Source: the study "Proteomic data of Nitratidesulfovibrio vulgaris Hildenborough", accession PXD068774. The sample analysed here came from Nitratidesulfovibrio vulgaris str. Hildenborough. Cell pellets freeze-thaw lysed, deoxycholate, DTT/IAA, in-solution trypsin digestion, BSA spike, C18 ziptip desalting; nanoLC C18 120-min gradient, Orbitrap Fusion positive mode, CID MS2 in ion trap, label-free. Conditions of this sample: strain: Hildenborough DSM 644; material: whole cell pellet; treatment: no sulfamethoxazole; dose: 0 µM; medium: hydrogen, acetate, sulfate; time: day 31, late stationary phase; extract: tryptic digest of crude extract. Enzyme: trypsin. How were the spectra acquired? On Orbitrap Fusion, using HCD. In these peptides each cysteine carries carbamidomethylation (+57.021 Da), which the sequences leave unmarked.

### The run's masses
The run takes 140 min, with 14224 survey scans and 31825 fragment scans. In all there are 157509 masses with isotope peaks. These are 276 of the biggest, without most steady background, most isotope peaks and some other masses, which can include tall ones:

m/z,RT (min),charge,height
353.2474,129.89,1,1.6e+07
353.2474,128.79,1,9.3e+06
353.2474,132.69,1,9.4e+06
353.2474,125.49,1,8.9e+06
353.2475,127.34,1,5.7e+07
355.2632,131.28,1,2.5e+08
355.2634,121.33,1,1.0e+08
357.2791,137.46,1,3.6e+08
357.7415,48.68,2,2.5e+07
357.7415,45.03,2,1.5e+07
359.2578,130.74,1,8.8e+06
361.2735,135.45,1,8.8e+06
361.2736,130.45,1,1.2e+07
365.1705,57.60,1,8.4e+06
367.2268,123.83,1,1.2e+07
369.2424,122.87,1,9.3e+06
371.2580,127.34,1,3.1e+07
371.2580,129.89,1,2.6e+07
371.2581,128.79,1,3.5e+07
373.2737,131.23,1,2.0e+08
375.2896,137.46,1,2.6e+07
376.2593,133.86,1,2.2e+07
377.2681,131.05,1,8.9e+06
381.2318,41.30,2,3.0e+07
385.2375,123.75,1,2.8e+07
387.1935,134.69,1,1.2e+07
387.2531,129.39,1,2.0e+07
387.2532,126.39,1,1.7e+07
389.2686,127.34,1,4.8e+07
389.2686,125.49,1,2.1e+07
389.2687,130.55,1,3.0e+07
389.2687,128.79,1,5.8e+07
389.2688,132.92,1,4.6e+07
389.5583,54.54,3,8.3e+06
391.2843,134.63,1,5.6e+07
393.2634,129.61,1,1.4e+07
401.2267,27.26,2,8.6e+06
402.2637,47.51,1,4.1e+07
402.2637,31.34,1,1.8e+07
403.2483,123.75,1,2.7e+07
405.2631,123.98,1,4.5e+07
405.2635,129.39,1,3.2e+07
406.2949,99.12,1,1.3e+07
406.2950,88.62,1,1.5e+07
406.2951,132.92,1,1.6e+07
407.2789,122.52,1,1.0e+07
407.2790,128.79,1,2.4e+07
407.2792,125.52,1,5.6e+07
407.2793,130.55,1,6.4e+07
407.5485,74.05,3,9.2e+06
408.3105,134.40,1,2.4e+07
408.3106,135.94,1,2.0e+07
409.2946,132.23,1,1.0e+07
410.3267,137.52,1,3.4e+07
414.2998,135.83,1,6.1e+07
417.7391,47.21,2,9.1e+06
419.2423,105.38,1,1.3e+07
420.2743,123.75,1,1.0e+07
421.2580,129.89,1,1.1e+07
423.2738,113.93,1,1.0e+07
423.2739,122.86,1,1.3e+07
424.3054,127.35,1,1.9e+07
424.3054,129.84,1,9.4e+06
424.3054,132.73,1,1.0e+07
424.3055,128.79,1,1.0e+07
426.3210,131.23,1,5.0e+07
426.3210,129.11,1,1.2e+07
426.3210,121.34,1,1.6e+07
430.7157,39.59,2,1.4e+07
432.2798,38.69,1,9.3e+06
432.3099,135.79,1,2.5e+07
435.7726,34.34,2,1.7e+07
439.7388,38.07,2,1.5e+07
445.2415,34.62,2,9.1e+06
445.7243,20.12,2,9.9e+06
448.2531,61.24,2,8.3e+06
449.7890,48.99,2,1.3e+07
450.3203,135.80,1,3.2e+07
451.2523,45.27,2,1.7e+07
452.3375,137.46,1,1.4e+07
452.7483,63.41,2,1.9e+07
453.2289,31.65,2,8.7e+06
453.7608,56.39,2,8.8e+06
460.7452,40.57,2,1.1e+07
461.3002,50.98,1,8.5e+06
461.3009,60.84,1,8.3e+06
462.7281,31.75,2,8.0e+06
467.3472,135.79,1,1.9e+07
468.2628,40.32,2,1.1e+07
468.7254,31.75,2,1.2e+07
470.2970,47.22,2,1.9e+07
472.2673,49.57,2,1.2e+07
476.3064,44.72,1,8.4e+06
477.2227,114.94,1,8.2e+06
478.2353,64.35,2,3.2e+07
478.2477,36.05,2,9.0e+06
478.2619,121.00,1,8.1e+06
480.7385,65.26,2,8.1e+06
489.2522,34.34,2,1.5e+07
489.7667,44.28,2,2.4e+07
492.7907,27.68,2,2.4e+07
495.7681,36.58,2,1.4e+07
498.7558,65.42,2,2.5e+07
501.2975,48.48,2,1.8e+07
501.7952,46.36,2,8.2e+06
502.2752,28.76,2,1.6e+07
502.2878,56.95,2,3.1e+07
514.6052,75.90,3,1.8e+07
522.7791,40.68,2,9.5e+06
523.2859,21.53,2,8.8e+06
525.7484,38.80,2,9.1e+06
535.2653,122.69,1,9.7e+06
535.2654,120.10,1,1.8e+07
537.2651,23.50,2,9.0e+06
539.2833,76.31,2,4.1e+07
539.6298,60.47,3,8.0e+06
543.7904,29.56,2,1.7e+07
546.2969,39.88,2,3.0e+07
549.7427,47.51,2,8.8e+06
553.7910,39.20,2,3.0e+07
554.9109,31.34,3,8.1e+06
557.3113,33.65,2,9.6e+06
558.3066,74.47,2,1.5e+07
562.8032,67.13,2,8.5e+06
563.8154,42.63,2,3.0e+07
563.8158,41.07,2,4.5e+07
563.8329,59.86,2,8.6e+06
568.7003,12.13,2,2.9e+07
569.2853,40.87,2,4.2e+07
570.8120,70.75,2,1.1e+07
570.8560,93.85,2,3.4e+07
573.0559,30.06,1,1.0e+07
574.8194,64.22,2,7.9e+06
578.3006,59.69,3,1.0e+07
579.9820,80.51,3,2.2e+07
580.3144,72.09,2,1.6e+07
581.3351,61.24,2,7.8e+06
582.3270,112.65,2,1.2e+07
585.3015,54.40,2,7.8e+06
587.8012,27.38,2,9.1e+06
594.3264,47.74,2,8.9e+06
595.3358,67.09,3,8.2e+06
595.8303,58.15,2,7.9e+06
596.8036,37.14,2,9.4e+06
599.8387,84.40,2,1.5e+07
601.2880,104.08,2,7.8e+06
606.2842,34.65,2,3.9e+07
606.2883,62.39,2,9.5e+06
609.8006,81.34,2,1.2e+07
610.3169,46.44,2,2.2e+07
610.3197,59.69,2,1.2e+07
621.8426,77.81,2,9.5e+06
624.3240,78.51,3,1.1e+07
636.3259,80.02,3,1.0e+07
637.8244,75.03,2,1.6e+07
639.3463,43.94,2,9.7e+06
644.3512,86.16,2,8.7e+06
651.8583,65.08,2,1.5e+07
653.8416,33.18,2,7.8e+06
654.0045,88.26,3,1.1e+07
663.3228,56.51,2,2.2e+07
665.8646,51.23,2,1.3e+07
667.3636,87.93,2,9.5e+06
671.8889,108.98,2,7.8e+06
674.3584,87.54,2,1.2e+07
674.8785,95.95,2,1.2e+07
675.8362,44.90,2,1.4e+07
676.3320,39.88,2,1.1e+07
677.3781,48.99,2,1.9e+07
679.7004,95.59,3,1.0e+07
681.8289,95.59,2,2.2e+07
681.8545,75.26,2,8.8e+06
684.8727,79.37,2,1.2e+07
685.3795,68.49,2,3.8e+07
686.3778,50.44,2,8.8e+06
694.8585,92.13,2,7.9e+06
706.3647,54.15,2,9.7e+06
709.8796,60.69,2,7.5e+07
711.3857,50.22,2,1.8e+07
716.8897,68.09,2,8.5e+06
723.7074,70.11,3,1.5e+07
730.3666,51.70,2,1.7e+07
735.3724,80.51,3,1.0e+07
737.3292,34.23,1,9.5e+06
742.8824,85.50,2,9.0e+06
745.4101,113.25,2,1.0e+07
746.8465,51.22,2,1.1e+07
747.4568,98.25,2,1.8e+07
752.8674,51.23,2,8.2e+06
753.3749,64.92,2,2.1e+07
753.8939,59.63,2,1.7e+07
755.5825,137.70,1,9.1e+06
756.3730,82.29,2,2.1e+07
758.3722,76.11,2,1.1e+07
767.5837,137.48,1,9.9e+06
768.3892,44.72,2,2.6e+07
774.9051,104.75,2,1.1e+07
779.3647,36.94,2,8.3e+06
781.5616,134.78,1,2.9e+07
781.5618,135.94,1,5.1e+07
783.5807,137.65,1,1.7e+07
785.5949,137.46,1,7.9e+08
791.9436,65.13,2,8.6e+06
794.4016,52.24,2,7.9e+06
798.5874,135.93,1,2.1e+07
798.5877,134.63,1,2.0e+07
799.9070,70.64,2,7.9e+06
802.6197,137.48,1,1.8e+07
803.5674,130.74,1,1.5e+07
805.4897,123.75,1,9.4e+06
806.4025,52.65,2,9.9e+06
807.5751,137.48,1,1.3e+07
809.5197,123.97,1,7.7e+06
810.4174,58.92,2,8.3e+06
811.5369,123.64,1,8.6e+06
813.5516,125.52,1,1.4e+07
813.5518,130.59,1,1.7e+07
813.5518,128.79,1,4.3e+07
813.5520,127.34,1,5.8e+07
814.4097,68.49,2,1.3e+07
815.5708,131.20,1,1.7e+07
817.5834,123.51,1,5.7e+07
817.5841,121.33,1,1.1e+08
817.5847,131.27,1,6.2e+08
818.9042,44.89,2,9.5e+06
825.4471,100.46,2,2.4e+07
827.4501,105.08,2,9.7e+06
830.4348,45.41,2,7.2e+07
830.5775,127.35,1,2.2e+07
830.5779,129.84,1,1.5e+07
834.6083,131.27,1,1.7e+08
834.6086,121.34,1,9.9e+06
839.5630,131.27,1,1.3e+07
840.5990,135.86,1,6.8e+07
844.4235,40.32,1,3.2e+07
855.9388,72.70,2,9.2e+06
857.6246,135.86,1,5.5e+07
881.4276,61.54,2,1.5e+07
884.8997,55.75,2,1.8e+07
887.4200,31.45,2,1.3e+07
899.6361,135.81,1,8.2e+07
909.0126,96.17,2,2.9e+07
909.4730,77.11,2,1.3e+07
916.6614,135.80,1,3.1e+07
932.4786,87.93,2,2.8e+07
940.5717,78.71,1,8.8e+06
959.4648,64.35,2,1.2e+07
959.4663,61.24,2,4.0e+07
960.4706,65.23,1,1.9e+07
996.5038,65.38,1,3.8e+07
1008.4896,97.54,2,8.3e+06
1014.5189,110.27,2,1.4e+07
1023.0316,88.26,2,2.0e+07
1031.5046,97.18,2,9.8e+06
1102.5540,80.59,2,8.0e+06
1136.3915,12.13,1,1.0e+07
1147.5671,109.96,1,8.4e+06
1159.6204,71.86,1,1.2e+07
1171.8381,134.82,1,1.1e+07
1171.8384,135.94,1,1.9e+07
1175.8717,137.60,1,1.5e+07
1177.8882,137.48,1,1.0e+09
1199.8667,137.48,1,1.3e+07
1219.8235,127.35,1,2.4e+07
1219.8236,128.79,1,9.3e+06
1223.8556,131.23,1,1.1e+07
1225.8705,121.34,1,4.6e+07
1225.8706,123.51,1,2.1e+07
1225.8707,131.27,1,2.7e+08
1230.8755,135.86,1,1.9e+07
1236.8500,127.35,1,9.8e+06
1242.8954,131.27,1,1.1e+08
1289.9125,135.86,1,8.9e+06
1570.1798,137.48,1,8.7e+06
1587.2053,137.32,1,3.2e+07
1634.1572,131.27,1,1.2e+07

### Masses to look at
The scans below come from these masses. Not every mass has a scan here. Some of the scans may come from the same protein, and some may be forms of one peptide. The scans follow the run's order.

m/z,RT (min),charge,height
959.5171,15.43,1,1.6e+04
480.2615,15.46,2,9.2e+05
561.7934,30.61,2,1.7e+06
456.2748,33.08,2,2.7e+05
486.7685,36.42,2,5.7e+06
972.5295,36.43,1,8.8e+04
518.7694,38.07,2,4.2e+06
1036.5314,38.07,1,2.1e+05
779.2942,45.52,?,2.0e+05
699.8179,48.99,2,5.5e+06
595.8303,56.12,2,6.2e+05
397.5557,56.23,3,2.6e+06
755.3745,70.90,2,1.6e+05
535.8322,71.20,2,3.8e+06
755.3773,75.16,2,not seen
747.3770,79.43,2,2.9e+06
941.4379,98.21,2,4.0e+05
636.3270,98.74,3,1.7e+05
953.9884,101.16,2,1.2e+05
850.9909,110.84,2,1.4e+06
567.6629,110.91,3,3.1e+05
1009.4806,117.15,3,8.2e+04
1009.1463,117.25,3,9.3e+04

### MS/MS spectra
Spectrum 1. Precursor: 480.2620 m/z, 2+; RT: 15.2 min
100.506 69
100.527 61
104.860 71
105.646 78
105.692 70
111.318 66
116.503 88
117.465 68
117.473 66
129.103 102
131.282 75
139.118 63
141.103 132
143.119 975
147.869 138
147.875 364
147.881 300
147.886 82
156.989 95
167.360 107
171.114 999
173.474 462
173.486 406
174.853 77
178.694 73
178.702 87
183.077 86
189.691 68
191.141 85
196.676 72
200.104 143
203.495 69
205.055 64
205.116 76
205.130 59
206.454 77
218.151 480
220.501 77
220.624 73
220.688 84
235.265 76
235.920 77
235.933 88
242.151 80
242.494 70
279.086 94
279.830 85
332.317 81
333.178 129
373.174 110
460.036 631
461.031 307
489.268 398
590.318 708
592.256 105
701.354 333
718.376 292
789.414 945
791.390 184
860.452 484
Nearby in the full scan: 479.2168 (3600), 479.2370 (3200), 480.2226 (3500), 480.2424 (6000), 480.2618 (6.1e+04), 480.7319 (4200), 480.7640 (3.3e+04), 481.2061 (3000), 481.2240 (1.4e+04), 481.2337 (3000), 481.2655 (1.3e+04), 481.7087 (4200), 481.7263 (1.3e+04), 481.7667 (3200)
Candidate sequences:
- VAAQTGVDAK, 99%
Source protein: Menaquinone reductase, molybdopterin-binding-like subunit (qrcB, Q72E84)
Peak identities: 129.103: y1-H2O | 143.119: a2 | 171.114: b2 | 200.104: internal-AQ | 218.151: y2 | 242.151: b3 | 333.178: y3 | 373.174: internal-TGVD | 489.268: y5 | 590.318: y6 | 701.354: y7-NH3 | 718.376: y7 | 789.414: y8 | 860.452: y9

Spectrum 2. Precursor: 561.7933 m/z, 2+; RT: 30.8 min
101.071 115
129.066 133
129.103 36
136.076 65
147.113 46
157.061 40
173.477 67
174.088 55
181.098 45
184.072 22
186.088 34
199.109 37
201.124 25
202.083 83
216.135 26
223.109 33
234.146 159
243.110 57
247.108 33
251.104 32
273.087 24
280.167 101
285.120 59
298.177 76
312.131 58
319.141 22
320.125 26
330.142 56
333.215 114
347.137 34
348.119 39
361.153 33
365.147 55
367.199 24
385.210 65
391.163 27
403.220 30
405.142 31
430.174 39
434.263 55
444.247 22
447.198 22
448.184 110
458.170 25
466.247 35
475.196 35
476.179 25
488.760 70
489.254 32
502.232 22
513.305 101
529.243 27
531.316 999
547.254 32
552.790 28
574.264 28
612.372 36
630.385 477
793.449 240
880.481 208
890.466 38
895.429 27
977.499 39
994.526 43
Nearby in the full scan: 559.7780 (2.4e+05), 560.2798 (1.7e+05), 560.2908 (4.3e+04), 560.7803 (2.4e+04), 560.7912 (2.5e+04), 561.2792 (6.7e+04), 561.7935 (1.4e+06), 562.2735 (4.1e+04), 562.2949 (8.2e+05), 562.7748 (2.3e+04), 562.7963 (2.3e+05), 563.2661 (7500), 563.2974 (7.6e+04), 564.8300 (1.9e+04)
Candidate sequences:
- GANSYVPTVSK, 99%
Source protein: Menaquinone reductase, molybdopterin-binding-like subunit (qrcB, Q72E84)
Peak identities: 101.071: a2 | 129.066: b2 | 129.103: y1-H2O | 136.076: immonium Y | 147.113: y1 | 174.088: internal-NS-CO | 181.098: internal-PT-H2O | 184.072: internal-NS-H2O | 186.088: internal-AN | 199.109: internal-PT | 201.124: internal-TV | 202.083: internal-NS | 216.135: y2-H2O | 223.109: internal-SY-CO | 234.146: y2 | 243.110: b3 | 251.104: internal-SY | 280.167: internal-VPT-H2O | 298.177: internal-VPT | 312.131: b4-H2O | 330.142: b4 | 333.215: y3 | 347.137: internal-NSY-H2O | 365.147: internal-NSY | 385.210: internal-PTVS | 434.263: y4 | 475.196: b5-H2O | 476.179: b5-NH3 | 488.760: y9-H2O++ | 489.254: y9-NH3++ | 513.305: y5-H2O | 531.316: y5 | 552.790: precursor-H2O++ | 574.264: b6-H2O | 612.372: y6-H2O | 630.385: y6 | 793.449: y7 | 880.481: y8 | 977.499: y9-NH3 | 994.526: y9

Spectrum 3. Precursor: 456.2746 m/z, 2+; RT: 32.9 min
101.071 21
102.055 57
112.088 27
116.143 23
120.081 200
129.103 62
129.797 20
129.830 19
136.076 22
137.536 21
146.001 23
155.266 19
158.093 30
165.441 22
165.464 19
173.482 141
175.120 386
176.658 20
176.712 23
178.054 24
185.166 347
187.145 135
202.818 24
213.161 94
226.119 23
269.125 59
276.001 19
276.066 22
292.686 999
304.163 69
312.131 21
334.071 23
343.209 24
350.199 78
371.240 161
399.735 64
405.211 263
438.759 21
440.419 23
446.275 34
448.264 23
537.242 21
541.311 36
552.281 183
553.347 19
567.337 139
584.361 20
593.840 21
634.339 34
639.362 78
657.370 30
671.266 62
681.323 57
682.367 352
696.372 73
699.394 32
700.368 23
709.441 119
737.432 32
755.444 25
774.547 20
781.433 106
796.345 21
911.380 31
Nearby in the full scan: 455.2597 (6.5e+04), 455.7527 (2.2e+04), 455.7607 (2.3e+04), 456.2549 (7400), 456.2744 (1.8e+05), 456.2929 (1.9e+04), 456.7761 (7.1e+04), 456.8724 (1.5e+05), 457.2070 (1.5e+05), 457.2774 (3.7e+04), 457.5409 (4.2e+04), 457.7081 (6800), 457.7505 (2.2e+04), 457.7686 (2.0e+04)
Candidate sequences:
- LVDGRPVR, 98%
Source protein: Menaquinone reductase, molybdopterin-binding-like subunit (qrcB, Q72E84)
Peak identities: 112.088: immonium R-NH3 | 158.093: y1-NH3 | 175.120: y1 | 185.166: a2 | 213.161: b2 | 292.686: y5++ | 350.199: y6++ | 371.240: y3 | 399.735: y7++ | 541.311: b5 | 567.337: y5-NH3 | 584.361: y5 | 682.367: y6-NH3 | 699.394: y6 | 709.441: a7 | 737.432: b7 | 781.433: y7-NH3

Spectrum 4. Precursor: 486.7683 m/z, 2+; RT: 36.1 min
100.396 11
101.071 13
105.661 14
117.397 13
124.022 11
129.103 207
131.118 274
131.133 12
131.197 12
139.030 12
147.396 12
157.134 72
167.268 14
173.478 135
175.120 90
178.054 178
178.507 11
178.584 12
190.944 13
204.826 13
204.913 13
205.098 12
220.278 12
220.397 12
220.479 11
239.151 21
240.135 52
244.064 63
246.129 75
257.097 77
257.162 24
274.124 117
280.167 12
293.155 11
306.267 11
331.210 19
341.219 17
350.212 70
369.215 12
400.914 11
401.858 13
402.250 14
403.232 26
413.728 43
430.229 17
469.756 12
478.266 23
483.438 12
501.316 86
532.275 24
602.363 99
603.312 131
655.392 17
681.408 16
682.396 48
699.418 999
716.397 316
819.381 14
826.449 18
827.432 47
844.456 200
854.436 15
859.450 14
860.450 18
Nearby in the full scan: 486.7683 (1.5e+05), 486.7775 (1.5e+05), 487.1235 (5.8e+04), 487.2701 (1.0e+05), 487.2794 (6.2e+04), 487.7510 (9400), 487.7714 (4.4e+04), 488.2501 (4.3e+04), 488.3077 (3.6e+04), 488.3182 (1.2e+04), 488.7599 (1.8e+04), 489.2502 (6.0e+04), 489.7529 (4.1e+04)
Candidate sequences:
- LCPTGIGVR, 99%
Source protein: Menaquinone reductase, molybdopterin-binding-like subunit (qrcB, Q72E84)
Peak identities: 175.120: y1 | 246.129: a2 | 257.162: y2-NH3 | 274.124: b2 | 331.210: y3 | 350.212: y7++ | 369.215: internal-PTGI | 430.229: y8++ | 501.316: y5 | 602.363: y6 | 681.408: y7-H2O | 682.396: y7-NH3 | 699.418: y7 | 859.450: y8
Likely interfering peptide: KQLAEVER, charge 2, m/z 486.78; its peaks: 403.232: y3 | 532.275: y4 | 603.312: y5 | 716.397: y6 | 844.456: y7

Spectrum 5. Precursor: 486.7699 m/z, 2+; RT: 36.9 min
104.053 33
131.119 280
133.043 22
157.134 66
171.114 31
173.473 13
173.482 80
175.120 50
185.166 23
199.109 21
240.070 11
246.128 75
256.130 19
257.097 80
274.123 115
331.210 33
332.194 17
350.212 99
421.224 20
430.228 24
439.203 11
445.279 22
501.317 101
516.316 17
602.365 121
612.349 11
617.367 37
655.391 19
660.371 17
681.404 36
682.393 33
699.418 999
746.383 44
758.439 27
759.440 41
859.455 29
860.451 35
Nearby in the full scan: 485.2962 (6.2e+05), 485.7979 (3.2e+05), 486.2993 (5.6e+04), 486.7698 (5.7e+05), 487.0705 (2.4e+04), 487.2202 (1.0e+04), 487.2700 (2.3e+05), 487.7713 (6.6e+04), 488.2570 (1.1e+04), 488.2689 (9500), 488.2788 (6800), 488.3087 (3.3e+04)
Same precursor as scan 4. Recurring here: that scan's y1, y3, y5, y6, y7, y7++, y8 and y8++.
Candidate sequences:
- LCPTGIGVR, 99%
Source protein: Menaquinone reductase, molybdopterin-binding-like subunit (qrcB, Q72E84)
Peak identities: 133.043: immonium C(cam) | 171.114: internal-GI | 175.120: y1 | 199.109: internal-PT | 246.128: a2 | 256.130: internal-PTG | 274.123: b2 | 331.210: y3 | 350.212: y7++ | 421.224: y8-H2O++ | 430.228: y8++ | 501.317: y5 | 602.365: y6 | 681.404: y7-H2O | 682.393: y7-NH3 | 699.418: y7 | 859.455: y8

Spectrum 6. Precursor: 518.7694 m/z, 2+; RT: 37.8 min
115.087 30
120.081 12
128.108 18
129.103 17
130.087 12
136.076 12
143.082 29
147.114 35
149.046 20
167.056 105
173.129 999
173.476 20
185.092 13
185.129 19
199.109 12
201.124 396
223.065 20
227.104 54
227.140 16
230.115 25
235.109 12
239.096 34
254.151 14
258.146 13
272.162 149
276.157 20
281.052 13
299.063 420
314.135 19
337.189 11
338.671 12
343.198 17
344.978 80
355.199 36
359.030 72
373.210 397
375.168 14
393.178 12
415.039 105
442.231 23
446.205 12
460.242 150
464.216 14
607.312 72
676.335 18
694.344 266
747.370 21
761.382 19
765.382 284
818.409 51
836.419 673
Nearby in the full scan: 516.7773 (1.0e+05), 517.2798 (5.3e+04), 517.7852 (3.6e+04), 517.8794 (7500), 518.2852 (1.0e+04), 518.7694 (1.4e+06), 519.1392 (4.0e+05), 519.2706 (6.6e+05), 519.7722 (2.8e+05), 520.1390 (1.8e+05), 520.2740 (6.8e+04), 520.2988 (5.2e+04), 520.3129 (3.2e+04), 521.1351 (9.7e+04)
Candidate sequences:
- SLAASFSPEK, 99%
Source protein: Menaquinone reductase, molybdopterin-binding-like subunit (qrcB, Q72E84)
Peak identities: 115.087: internal-AA-CO | 120.081: immonium F | 129.103: y1-H2O | 130.087: y1-NH3 | 143.082: internal-AA | 147.114: y1 | 173.129: a2 | 185.092: internal-SP | 185.129: internal-LA | 199.109: internal-PE-CO | 201.124: b2 | 227.104: internal-PE | 230.115: internal-AAS | 235.109: internal-SF | 254.151: b3-H2O | 258.146: y2-H2O | 272.162: b3 | 276.157: y2 | 314.135: internal-SPE | 338.671: y6-H2O++ | 343.198: b4 | 355.199: y3-H2O | 373.210: y3 | 393.178: internal-ASFS | 442.231: y4-H2O | 460.242: y4 | 607.312: y5 | 676.335: y6-H2O | 694.344: y6 | 747.370: y7-H2O | 761.382: b8 | 765.382: y7 | 818.409: y8-H2O | 836.419: y8

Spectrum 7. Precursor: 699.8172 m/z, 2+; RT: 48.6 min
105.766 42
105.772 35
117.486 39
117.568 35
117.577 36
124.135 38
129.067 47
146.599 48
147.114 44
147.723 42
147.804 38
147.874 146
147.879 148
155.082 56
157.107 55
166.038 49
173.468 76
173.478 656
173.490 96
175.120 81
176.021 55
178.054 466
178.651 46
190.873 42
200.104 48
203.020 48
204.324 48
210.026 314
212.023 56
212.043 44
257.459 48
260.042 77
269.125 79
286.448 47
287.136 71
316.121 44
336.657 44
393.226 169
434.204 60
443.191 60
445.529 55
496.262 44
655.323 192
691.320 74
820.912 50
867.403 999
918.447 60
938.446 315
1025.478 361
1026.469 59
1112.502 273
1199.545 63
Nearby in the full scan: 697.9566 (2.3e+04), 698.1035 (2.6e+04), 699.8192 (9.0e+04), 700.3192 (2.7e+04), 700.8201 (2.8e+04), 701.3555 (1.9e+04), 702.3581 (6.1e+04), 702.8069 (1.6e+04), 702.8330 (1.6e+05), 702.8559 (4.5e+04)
Candidate sequences:
- AGASSSAPDFDAFR, 99%
Source protein: Menaquinone reductase, molybdopterin-binding-like subunit (qrcB, Q72E84)
Peak identities: 129.067: b2 | 175.120: y1 | 200.104: b3 | 269.125: b4-H2O | 287.136: b4 | 393.226: y3 | 434.204: y7++ | 443.191: b6-H2O | 655.323: y5 | 867.403: y7 | 938.446: y8 | 1025.478: y9 | 1112.502: y10 | 1199.545: y11

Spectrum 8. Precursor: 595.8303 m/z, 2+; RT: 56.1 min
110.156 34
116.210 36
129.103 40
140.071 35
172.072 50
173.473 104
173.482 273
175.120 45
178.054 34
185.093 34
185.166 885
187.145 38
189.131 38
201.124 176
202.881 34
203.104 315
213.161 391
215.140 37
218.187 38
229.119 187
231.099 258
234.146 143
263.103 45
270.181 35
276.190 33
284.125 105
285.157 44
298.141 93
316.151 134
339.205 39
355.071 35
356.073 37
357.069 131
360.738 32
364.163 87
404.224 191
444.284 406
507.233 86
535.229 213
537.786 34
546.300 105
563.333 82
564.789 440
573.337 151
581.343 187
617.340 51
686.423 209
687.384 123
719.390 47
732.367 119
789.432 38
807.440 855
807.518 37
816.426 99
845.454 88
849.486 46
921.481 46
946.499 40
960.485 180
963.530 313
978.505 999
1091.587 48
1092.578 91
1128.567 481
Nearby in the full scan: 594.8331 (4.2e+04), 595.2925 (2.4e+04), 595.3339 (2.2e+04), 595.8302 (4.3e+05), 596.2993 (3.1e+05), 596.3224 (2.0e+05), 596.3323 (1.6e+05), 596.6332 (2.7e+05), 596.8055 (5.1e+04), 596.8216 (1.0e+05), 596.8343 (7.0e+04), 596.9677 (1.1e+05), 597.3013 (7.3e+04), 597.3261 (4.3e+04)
Candidate sequences:
- VIGNPEHPLSK, 99%
Source protein: Menaquinone reductase, molybdopterin-binding-like subunit (qrcB, Q72E84)
Peak identities: 129.103: y1-H2O | 172.072: internal-GN | 185.166: a2 | 201.124: internal-LS | 213.161: b2 | 234.146: y2 | 270.181: b3 | 285.157: internal-IGN | 364.163: internal-PEH | 404.224: y7++ | 444.284: y4 | 537.786: y10-NH3++ | 546.300: y10++ | 563.333: y5-H2O | 581.343: y5 | 789.432: y7-H2O | 807.440: y7 | 921.481: y8 | 960.485: y9-H2O | 978.505: y9 | 1091.587: y10
Likely interfering peptide: VENYLEIGVR, charge 2, m/z 596.32; its peaks: 175.120: y1 | 229.119: b2 | 573.337: y5 | 686.423: y6 | 849.486: y7 | 963.530: y8 | 1092.578: y9

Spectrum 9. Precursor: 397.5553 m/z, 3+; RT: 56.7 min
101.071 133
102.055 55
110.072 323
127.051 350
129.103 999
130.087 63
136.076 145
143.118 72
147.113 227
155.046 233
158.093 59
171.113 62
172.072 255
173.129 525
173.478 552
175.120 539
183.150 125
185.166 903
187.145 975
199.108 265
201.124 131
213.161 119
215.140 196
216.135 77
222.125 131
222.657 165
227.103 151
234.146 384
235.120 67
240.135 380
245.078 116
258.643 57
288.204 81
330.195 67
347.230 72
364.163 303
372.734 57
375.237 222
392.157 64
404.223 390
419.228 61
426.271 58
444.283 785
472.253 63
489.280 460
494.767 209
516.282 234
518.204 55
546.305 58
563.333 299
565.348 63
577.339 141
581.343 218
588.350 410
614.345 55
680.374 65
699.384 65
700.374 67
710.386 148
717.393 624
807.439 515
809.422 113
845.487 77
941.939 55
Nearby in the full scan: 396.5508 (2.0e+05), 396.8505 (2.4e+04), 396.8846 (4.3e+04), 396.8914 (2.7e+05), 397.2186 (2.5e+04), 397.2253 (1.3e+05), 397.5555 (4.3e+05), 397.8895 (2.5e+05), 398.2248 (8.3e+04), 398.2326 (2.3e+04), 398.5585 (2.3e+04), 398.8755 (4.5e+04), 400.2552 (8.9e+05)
Same neutral mass as scan 8, in a different charge state. Shared peaks include that scan's b2, y2, y4, y5, y7 and y7++.
Candidate sequences:
- VIGNPEHPLSK, 99%
Source protein: Menaquinone reductase, molybdopterin-binding-like subunit (qrcB, Q72E84)
Peak identities: 102.055: immonium E | 110.072: immonium H | 129.103: y1-H2O | 130.087: y1-NH3 | 147.113: y1 | 185.166: a2 | 213.161: b2 | 216.135: y2-H2O | 234.146: y2 | 347.230: y3 | 364.163: internal-PEH | 404.223: y7++ | 426.271: y4-H2O | 444.283: y4 | 563.333: y5-H2O | 581.343: y5 | 710.386: y6 | 807.439: y7

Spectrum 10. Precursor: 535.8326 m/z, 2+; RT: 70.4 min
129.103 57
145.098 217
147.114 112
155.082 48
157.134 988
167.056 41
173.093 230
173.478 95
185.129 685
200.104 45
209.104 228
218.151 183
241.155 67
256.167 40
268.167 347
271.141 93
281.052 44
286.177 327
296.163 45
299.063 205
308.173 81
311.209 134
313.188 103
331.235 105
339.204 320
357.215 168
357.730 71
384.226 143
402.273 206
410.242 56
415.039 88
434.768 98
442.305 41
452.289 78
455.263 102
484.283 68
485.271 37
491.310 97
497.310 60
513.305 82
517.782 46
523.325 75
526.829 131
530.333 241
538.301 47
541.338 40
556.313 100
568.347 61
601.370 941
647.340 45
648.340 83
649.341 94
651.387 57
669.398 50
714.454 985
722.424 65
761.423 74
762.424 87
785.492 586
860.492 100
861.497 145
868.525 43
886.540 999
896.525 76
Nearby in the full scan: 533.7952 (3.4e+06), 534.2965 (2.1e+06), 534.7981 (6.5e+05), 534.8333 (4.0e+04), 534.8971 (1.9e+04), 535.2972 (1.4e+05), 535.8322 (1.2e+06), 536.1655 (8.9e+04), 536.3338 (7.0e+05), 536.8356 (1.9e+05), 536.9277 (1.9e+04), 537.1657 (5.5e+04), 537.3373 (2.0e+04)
Candidate sequences:
- ALTALAQALAK, 99%
Source protein: Menaquinone reductase, molybdopterin-binding-like subunit (qrcB, Q72E84)
Peak identities: 129.103: y1-H2O | 145.098: internal-TA-CO | 147.114: y1 | 155.082: internal-TA-H2O | 157.134: a2 | 173.093: internal-TA | 185.129: b2 | 200.104: internal-AQ | 218.151: y2 | 256.167: internal-ALA | 268.167: b3-H2O | 271.141: internal-AQA | 286.177: b3 | 313.188: internal-LAQ | 331.235: y3 | 339.204: b4-H2O | 357.215: b4 | 357.730: y7++ | 384.226: internal-ALAQ | 402.273: y4 | 434.768: y9-H2O++ | 452.289: b5-H2O | 491.310: y10-H2O++ | 513.305: y5-NH3 | 523.325: b6-H2O | 526.829: precursor-H2O++ | 530.333: y5 | 541.338: b6 | 601.370: y6 | 651.387: b7-H2O | 669.398: b7 | 714.454: y7 | 722.424: b8-H2O | 785.492: y8 | 868.525: y9-H2O | 886.540: y9

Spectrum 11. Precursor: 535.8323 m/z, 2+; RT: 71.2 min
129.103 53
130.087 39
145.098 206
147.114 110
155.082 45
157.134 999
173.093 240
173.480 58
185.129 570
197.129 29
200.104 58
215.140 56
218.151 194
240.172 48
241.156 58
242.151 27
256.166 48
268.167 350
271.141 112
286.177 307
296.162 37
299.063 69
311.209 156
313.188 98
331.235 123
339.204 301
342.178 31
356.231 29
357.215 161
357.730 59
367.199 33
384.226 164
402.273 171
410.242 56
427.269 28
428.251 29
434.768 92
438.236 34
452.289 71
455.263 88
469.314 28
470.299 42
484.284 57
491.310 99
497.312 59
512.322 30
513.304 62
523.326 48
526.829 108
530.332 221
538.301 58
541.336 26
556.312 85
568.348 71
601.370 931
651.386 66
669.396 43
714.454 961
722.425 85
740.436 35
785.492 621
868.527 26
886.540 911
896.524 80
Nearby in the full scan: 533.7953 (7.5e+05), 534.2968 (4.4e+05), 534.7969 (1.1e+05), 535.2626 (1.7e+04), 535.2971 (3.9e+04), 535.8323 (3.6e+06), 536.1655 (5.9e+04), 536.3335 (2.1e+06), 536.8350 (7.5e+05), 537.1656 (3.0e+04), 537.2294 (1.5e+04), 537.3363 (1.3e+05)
The same precursor as scan 10. Shared peaks include that scan's y3, y4, y5, y6, y7, y7++, y8 and y9.
Candidate sequences:
- ALTALAQALAK, 99%
Source protein: Menaquinone reductase, molybdopterin-binding-like subunit (qrcB, Q72E84)
Peak identities: 129.103: y1-H2O | 130.087: y1-NH3 | 145.098: internal-TA-CO | 147.114: y1 | 155.082: internal-TA-H2O | 157.134: a2 | 173.093: internal-TA | 185.129: b2 | 197.129: internal-LT-H2O | 200.104: internal-AQ | 215.140: internal-LT | 218.151: y2 | 256.166: internal-ALA | 268.167: b3-H2O | 271.141: internal-AQA | 286.177: b3 | 313.188: internal-LAQ | 331.235: y3 | 339.204: b4-H2O | 357.215: b4 | 357.730: y7++ | 384.226: internal-ALAQ | 402.273: y4 | 434.768: y9-H2O++ | 452.289: b5-H2O | 470.299: b5 | 491.310: y10-H2O++ | 513.304: y5-NH3 | 523.326: b6-H2O | 526.829: precursor-H2O++ | 530.332: y5 | 541.336: b6 | 601.370: y6 | 651.386: b7-H2O | 669.396: b7 | 714.454: y7 | 722.425: b8-H2O | 740.436: b8 | 785.492: y8 | 868.527: y9-H2O | 886.540: y9

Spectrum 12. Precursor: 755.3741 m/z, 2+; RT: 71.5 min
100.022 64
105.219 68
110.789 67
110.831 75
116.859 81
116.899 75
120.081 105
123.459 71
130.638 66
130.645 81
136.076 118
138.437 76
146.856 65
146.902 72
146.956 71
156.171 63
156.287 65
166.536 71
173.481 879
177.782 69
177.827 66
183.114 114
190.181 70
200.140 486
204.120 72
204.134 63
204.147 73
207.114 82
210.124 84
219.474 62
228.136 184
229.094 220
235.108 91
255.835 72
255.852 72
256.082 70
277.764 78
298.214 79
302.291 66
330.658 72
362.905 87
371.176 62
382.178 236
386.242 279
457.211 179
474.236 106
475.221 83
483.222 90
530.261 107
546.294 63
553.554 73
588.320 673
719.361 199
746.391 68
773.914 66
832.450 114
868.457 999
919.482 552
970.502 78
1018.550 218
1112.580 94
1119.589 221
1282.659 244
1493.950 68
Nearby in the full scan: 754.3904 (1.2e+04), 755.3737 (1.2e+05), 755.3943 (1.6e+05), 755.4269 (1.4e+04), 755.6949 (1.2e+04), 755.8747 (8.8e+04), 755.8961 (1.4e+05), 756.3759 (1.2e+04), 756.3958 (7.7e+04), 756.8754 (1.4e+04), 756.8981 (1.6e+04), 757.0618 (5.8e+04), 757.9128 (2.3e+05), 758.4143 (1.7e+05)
Candidate sequences:
- SFFLM(+15.99)PGEAQPAAK, 90%
Source protein: Menaquinone reductase, molybdopterin-binding-like subunit (qrcB, Q72E84)
Peak identities: 120.081: immonium F | 200.140: y2-H2O | 207.114: a2 | 235.108: b2 | 382.178: b3 | 386.242: y4 | 868.457: y9
Likely interfering peptide: QVYTVSIMPCIAK, charge 2, m/z 755.39; its peaks: 228.136: b2 | 588.320: y5 | 719.361: y6 | 1119.589: y10 | 1282.659: y11

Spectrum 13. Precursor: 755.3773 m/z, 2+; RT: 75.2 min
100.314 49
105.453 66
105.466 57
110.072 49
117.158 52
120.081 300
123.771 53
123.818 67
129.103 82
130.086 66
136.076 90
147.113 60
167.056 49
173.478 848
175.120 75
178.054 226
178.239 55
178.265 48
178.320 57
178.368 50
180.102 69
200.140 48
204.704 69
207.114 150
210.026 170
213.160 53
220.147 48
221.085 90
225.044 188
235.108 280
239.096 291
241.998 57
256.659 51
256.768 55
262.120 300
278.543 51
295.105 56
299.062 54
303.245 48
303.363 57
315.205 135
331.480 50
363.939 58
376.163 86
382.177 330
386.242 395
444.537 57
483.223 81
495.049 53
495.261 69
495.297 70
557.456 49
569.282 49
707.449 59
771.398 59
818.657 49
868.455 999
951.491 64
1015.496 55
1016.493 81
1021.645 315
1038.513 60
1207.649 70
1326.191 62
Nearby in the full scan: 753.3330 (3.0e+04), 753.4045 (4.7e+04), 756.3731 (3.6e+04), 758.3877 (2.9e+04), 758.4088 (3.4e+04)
The same precursor as scan 12, but 4 min later. Recurring here: that scan's b2, b3, y4 and y9.
Candidate sequences:
- SFFLM(+15.99)PGEAQPAAK, 99%
Source protein: Menaquinone reductase, molybdopterin-binding-like subunit (qrcB, Q72E84)
Peak identities: 120.081: immonium F | 129.103: y1-H2O | 130.086: y1-NH3 | 147.113: y1 | 200.140: y2-H2O | 207.114: a2 | 235.108: b2 | 382.177: b3 | 386.242: y4 | 483.223: internal-PGEAQ | 495.261: b4 | 771.398: y8 | 868.455: y9 | 951.491: y10-CH4SO | 1015.496: y10

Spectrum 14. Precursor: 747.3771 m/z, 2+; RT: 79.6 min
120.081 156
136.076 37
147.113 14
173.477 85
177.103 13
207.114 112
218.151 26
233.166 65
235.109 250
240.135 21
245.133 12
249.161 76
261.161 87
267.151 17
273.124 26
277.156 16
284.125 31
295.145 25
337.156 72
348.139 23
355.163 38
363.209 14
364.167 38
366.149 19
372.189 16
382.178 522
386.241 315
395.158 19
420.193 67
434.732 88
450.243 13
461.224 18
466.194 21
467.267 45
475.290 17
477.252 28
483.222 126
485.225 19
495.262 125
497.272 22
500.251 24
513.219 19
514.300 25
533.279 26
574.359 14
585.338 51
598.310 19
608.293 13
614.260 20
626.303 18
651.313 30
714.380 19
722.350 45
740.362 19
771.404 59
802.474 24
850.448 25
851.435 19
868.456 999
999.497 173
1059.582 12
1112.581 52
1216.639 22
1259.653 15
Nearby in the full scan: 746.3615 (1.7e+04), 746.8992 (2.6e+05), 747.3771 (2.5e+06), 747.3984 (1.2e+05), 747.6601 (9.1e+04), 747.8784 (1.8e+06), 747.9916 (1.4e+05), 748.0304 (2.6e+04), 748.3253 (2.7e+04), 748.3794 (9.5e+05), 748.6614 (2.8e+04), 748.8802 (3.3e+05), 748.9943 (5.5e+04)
Compared with scan 12, this peptide measures about 15.99 Da lighter. The peaks in common include scan 12's b2, b3, y4 and y9.
Candidate sequences:
- SFFLMPGEAQPAAK, 99%
Source protein: Menaquinone reductase, molybdopterin-binding-like subunit (qrcB, Q72E84)
Peak identities: 120.081: immonium F | 147.113: y1 | 207.114: a2 | 218.151: y2 | 233.166: internal-FL-CO | 235.109: b2 | 240.135: internal-PAA | 245.133: internal-LM | 261.161: internal-FL | 267.151: internal-FF-CO | 284.125: internal-PGE | 295.145: internal-FF | 355.163: internal-PGEA | 364.167: b3-H2O | 382.178: b3 | 386.241: y4 | 434.732: y9++ | 467.267: a4 | 477.252: b4-H2O | 483.222: internal-PGEAQ | 495.262: b4 | 497.272: y5-NH3 | 500.251: y10++ | 514.300: y5 | 585.338: y6 | 598.310: a5 | 608.293: b5-H2O | 626.303: b5 | 714.380: y7 | 771.404: y8 | 850.448: y9-H2O | 851.435: y9-NH3 | 868.456: y9 | 999.497: y10 | 1112.581: y11 | 1259.653: y12

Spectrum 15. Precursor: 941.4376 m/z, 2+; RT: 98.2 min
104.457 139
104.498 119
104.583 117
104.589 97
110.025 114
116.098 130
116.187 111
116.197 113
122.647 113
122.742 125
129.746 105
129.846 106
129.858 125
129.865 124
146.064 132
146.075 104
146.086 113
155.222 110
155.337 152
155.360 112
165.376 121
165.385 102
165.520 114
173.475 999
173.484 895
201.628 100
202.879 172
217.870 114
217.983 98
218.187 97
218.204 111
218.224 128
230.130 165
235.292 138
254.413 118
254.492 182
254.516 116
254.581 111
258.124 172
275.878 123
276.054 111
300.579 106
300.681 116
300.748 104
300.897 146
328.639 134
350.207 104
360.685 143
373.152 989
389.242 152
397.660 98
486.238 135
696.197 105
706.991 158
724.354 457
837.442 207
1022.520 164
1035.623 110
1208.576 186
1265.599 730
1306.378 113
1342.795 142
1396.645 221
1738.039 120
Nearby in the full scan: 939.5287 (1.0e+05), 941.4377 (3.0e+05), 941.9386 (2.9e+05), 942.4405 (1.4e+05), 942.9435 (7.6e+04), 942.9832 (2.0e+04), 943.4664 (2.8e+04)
Candidate sequences:
- AWDLMGGEGQIGYDIEK, 99%
Source protein: Menaquinone reductase, molybdopterin-binding-like subunit (qrcB, Q72E84)
Peak identities: 230.130: a2 | 258.124: b2 | 373.152: b3 | 389.242: y3 | 486.238: b4 | 724.354: y6 | 837.442: y7 | 1022.520: y9 | 1208.576: y11 | 1265.599: y12 | 1396.645: y13

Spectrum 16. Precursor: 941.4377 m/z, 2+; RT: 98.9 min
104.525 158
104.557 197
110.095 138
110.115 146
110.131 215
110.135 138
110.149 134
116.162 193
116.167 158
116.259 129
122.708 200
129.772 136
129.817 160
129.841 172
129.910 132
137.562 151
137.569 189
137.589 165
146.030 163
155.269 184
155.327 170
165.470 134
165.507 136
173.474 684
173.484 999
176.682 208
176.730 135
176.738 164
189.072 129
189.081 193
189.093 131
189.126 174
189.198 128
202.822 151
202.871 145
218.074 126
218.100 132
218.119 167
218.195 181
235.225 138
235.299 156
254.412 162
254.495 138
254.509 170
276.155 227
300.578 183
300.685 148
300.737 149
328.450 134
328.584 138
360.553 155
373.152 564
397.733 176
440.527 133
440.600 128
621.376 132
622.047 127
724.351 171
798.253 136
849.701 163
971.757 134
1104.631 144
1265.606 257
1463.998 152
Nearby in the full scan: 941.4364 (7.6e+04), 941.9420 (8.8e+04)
The same precursor as scan 15. Recurring here: scan 15's b3, y6 and y12.
Candidate sequences:
- AWDLMGGEGQIGYDIEK, 90%
Source protein: Menaquinone reductase, molybdopterin-binding-like subunit (qrcB, Q72E84)
Peak identities: 276.155: y2 | 373.152: b3 | 724.351: y6 | 1265.606: y12

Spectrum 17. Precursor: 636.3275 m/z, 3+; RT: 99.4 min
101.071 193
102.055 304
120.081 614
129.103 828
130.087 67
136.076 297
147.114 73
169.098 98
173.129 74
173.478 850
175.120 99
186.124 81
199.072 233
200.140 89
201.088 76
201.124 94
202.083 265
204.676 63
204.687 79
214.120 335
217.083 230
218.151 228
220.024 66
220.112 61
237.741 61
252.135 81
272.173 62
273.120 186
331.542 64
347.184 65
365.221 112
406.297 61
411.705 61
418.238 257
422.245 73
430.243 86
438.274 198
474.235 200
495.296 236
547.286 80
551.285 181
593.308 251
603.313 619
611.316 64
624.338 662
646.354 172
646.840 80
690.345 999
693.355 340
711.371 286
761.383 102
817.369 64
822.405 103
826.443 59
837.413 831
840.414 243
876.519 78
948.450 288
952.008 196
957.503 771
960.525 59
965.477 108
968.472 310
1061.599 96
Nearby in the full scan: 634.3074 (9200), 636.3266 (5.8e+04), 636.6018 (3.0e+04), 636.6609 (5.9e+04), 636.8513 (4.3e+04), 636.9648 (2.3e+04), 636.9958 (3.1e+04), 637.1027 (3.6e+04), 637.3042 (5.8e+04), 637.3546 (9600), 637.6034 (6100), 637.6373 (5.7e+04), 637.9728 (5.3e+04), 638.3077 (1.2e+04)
Candidate sequences:
- GGVSSIAAAEVQMLYSPAR, 90%
Source protein: Menaquinone reductase, molybdopterin-binding-like subunit (qrcB, Q72E84)
Peak identities: 101.071: immonium Q | 102.055: immonium E | 136.076: immonium Y | 175.120: y1 | 186.124: a3 | 214.120: b3 | 430.243: y4 | 593.308: y5
Likely interfering peptide: VNVSIKPSALYSQAKPVDVEGSVR, charge 4, m/z 636.60; its peaks: 547.286: y5 | 646.354: y6 | 761.383: y7 | 957.503: y9

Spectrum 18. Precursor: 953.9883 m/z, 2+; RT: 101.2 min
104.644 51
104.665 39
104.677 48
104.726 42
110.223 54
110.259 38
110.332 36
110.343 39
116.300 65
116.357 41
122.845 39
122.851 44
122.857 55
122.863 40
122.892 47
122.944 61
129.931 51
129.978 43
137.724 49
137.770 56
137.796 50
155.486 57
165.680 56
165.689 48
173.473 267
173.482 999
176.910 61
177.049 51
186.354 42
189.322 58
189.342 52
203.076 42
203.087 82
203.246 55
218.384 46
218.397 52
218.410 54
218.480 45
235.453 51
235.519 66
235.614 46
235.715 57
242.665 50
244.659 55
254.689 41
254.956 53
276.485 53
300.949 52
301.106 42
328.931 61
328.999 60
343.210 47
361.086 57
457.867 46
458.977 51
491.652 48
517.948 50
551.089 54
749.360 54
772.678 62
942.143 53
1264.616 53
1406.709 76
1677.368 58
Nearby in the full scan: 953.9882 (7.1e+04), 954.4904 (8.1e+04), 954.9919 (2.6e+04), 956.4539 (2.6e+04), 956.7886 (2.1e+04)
Candidate sequences:
- GGVSSIAAAEVQMLYSPAR, 60%
Source protein: Menaquinone reductase, molybdopterin-binding-like subunit (qrcB, Q72E84), if the peptide is right
Peak identities: 343.210: y3 | 1264.616: y11 | 1406.709: y13

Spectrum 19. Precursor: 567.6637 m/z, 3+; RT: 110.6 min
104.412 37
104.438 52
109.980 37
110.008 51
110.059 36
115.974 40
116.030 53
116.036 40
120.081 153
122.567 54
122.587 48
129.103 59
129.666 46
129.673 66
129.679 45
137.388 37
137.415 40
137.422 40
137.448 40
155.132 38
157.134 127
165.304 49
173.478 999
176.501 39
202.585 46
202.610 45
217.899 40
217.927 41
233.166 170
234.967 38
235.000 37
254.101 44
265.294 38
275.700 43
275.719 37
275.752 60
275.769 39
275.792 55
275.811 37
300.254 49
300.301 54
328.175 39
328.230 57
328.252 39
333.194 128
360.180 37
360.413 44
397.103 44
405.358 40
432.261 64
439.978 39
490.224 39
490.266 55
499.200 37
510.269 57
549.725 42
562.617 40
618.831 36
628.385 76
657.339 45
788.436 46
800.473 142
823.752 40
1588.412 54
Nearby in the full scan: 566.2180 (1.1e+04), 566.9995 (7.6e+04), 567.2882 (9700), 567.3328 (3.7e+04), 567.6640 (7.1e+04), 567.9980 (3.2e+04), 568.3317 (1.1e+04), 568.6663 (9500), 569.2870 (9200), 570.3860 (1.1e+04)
Candidate sequences:
- FIGGATAGILATPVVWK, 90%
Source protein: Menaquinone reductase, molybdopterin-binding-like subunit (qrcB, Q72E84)
Peak identities: 120.081: immonium F | 129.103: y1-H2O | 233.166: a2 | 333.194: y2 | 432.261: y3 | 628.385: y5 | 657.339: b8-H2O | 788.436: b9 | 800.473: y7

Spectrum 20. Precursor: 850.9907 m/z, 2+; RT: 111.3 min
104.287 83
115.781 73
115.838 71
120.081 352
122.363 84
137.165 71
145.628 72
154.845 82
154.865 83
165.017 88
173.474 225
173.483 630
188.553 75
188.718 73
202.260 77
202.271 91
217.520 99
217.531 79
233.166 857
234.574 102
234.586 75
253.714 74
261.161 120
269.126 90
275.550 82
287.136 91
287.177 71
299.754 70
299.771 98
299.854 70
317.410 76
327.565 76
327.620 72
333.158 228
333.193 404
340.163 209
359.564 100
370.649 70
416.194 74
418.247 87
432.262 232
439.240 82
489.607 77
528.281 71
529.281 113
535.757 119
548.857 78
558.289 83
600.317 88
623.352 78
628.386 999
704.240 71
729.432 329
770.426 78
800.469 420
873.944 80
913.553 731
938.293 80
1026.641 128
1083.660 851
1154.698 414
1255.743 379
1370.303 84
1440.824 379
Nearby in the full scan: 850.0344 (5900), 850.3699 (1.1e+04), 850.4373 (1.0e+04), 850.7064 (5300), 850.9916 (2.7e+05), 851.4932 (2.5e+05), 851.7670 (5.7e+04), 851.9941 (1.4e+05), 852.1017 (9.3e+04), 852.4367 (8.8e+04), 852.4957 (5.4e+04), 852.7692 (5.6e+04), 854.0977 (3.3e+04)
The same neutral mass as scan 19, at another charge. Recurring here: that scan's y2, y3, y5 and y7.
Candidate sequences:
- FIGGATAGILATPVVWK, 99%
Source protein: Menaquinone reductase, molybdopterin-binding-like subunit (qrcB, Q72E84)
Peak identities: 120.081: immonium F | 233.166: a2 | 261.161: b2 | 287.136: internal-GGAT | 333.193: y2 | 432.262: y3 | 529.281: b6-H2O | 600.317: b7-H2O | 628.386: y5 | 729.432: y6 | 770.426: b9-H2O | 800.469: y7 | 913.553: y8 | 1026.641: y9 | 1083.660: y10 | 1154.698: y11 | 1255.743: y12 | 1440.824: y15

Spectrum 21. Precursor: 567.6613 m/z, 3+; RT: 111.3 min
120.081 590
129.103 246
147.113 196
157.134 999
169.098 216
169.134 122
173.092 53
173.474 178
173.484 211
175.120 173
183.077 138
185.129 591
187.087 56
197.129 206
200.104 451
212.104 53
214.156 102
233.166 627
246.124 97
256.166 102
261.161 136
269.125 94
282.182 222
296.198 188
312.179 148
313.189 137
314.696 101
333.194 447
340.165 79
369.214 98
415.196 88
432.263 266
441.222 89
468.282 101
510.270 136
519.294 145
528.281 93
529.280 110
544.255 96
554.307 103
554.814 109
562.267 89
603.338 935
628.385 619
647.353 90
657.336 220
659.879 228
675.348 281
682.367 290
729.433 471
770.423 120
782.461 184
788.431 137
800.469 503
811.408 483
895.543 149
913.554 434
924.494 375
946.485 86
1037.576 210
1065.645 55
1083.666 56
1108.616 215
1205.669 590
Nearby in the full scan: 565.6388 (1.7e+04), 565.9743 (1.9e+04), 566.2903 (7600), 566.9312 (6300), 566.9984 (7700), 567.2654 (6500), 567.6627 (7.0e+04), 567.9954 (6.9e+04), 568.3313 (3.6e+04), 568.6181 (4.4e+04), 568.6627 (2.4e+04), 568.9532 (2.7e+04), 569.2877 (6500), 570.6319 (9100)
The same neutral mass as scan 20, at another charge and at about the same time. Shared peaks include that scan's b2, y2, y3, y5, y6, y7, y8 and y10.
Candidate sequences:
- FIGGATAGILATPVVWK, 99%
Source protein: Menaquinone reductase, molybdopterin-binding-like subunit (qrcB, Q72E84)
Peak identities: 120.081: immonium F | 129.103: y1-H2O | 147.113: y1 | 233.166: a2 | 261.161: b2 | 296.198: internal-PVV | 314.696: y5++ | 333.194: y2 | 369.214: internal-ATPV | 432.263: y3 | 529.280: b6-H2O | 628.385: y5 | 647.353: a8 | 657.336: b8-H2O | 675.348: b8 | 729.433: y6 | 770.423: b9-H2O | 782.461: y7-H2O | 788.431: b9 | 800.469: y7 | 895.543: y8-H2O | 913.554: y8 | 1065.645: y10-H2O | 1083.666: y10

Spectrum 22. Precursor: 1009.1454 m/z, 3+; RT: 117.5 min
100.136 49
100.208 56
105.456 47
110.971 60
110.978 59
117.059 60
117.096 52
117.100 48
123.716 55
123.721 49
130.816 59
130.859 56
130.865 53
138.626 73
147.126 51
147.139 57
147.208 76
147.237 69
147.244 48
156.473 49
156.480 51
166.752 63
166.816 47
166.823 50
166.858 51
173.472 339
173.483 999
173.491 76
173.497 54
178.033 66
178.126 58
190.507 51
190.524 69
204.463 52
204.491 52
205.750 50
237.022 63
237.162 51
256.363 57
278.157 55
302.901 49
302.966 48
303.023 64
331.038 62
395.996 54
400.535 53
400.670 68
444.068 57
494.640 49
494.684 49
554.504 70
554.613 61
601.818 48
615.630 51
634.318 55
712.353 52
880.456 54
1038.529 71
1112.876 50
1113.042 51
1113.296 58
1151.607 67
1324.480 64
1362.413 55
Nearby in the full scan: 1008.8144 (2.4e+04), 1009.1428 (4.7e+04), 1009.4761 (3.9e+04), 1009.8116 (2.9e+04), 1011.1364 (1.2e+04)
Candidate sequences:
- GGDALACISGDDNGTINELLSAFVQQSGSK with an M+1 precursor, 55%
Source protein: Menaquinone reductase, molybdopterin-binding-like subunit (qrcB, Q72E84), if the peptide is right
Peak identities: 634.318: y6 | 880.456: y8 | 1038.529: y10 | 1151.607: y11

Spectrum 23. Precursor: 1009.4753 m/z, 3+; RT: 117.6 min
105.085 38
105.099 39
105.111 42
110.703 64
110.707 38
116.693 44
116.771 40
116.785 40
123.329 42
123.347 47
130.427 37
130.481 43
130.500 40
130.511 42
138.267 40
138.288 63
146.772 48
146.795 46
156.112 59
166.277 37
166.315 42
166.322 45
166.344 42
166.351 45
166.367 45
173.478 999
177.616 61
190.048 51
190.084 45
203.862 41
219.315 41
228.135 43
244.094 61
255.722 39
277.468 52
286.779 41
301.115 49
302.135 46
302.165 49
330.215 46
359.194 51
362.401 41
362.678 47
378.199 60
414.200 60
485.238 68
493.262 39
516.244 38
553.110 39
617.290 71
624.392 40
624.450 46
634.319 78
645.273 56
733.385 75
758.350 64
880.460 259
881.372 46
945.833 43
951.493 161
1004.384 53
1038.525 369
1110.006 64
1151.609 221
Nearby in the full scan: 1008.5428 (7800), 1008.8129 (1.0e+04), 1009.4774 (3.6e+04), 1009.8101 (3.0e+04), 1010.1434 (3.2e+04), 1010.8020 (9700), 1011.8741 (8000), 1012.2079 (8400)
Candidate sequences:
- GGDALACISGDDN(+0.98)GTINELLSAFVQQSGSK with an M+1 precursor, 80%
- GGDALACISGDDNGTIN(+0.98)ELLSAFVQQSGSK with an M+1 precursor, 10%
Source protein: Menaquinone reductase, molybdopterin-binding-like subunit (qrcB, Q72E84)
Peak identities, taking the likeliest candidate: 244.094: internal-GDA | 301.115: b4 | 378.199: y4 | 414.200: b5 | 485.238: b6 | 617.290: y6-NH3 | 634.319: y6 | 645.273: b7 | 733.385: y7 | 758.350: b8 | 880.460: y8 | 951.493: y9 | 1038.525: y10 | 1151.609: y11

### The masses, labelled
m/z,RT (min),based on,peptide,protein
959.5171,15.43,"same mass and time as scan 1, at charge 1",VAAQTGVDAK,qrcB
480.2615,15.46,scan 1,VAAQTGVDAK,qrcB
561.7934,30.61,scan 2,GANSYVPTVSK,qrcB
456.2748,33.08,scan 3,LVDGRPVR,qrcB
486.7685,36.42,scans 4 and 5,LCPTGIGVR,qrcB
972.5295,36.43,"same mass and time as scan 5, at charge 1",LCPTGIGVR,qrcB
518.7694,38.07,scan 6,SLAASFSPEK,qrcB
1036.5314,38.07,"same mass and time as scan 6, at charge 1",SLAASFSPEK,qrcB
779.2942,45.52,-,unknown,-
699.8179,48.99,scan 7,AGASSSAPDFDAFR,qrcB
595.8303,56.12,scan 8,VIGNPEHPLSK,qrcB
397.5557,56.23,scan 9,VIGNPEHPLSK,qrcB
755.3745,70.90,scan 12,SFFLM(+15.99)PGEAQPAAK,qrcB
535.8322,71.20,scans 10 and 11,ALTALAQALAK,qrcB
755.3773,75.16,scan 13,SFFLM(+15.99)PGEAQPAAK,qrcB
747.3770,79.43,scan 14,SFFLMPGEAQPAAK,qrcB
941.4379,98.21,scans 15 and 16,AWDLMGGEGQIGYDIEK,qrcB
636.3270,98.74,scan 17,GGVSSIAAAEVQMLYSPAR,qrcB
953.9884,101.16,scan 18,GGVSSIAAAEVQMLYSPAR (uncertain),"qrcB, if the peptide is right"
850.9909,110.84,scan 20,FIGGATAGILATPVVWK,qrcB
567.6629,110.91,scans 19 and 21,FIGGATAGILATPVVWK,qrcB
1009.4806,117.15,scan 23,GGDALACISGDDN(+0.98)GTINELLSAFVQQSGSK with an M+1 precursor (uncertain),qrcB
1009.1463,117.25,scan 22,GGDALACISGDDNGTINELLSAFVQQSGSK with an M+1 precursor (uncertain),"qrcB, if the peptide is right"

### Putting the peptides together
- Scans 1, 2, 3, 4, 5, 6, 7, 8, 9, 10, 11, 12, 13, 14, 15, 16, 17, 19, 20, 21 and 23: 13 peptides of Menaquinone reductase, molybdopterin-binding-like subunit (qrcB, Q72E84). These scans cover residues 11-27, 48-67, 70-107, 141-201 and 279-323 of its 691 residues. Scans 18 and 22 may belong here too.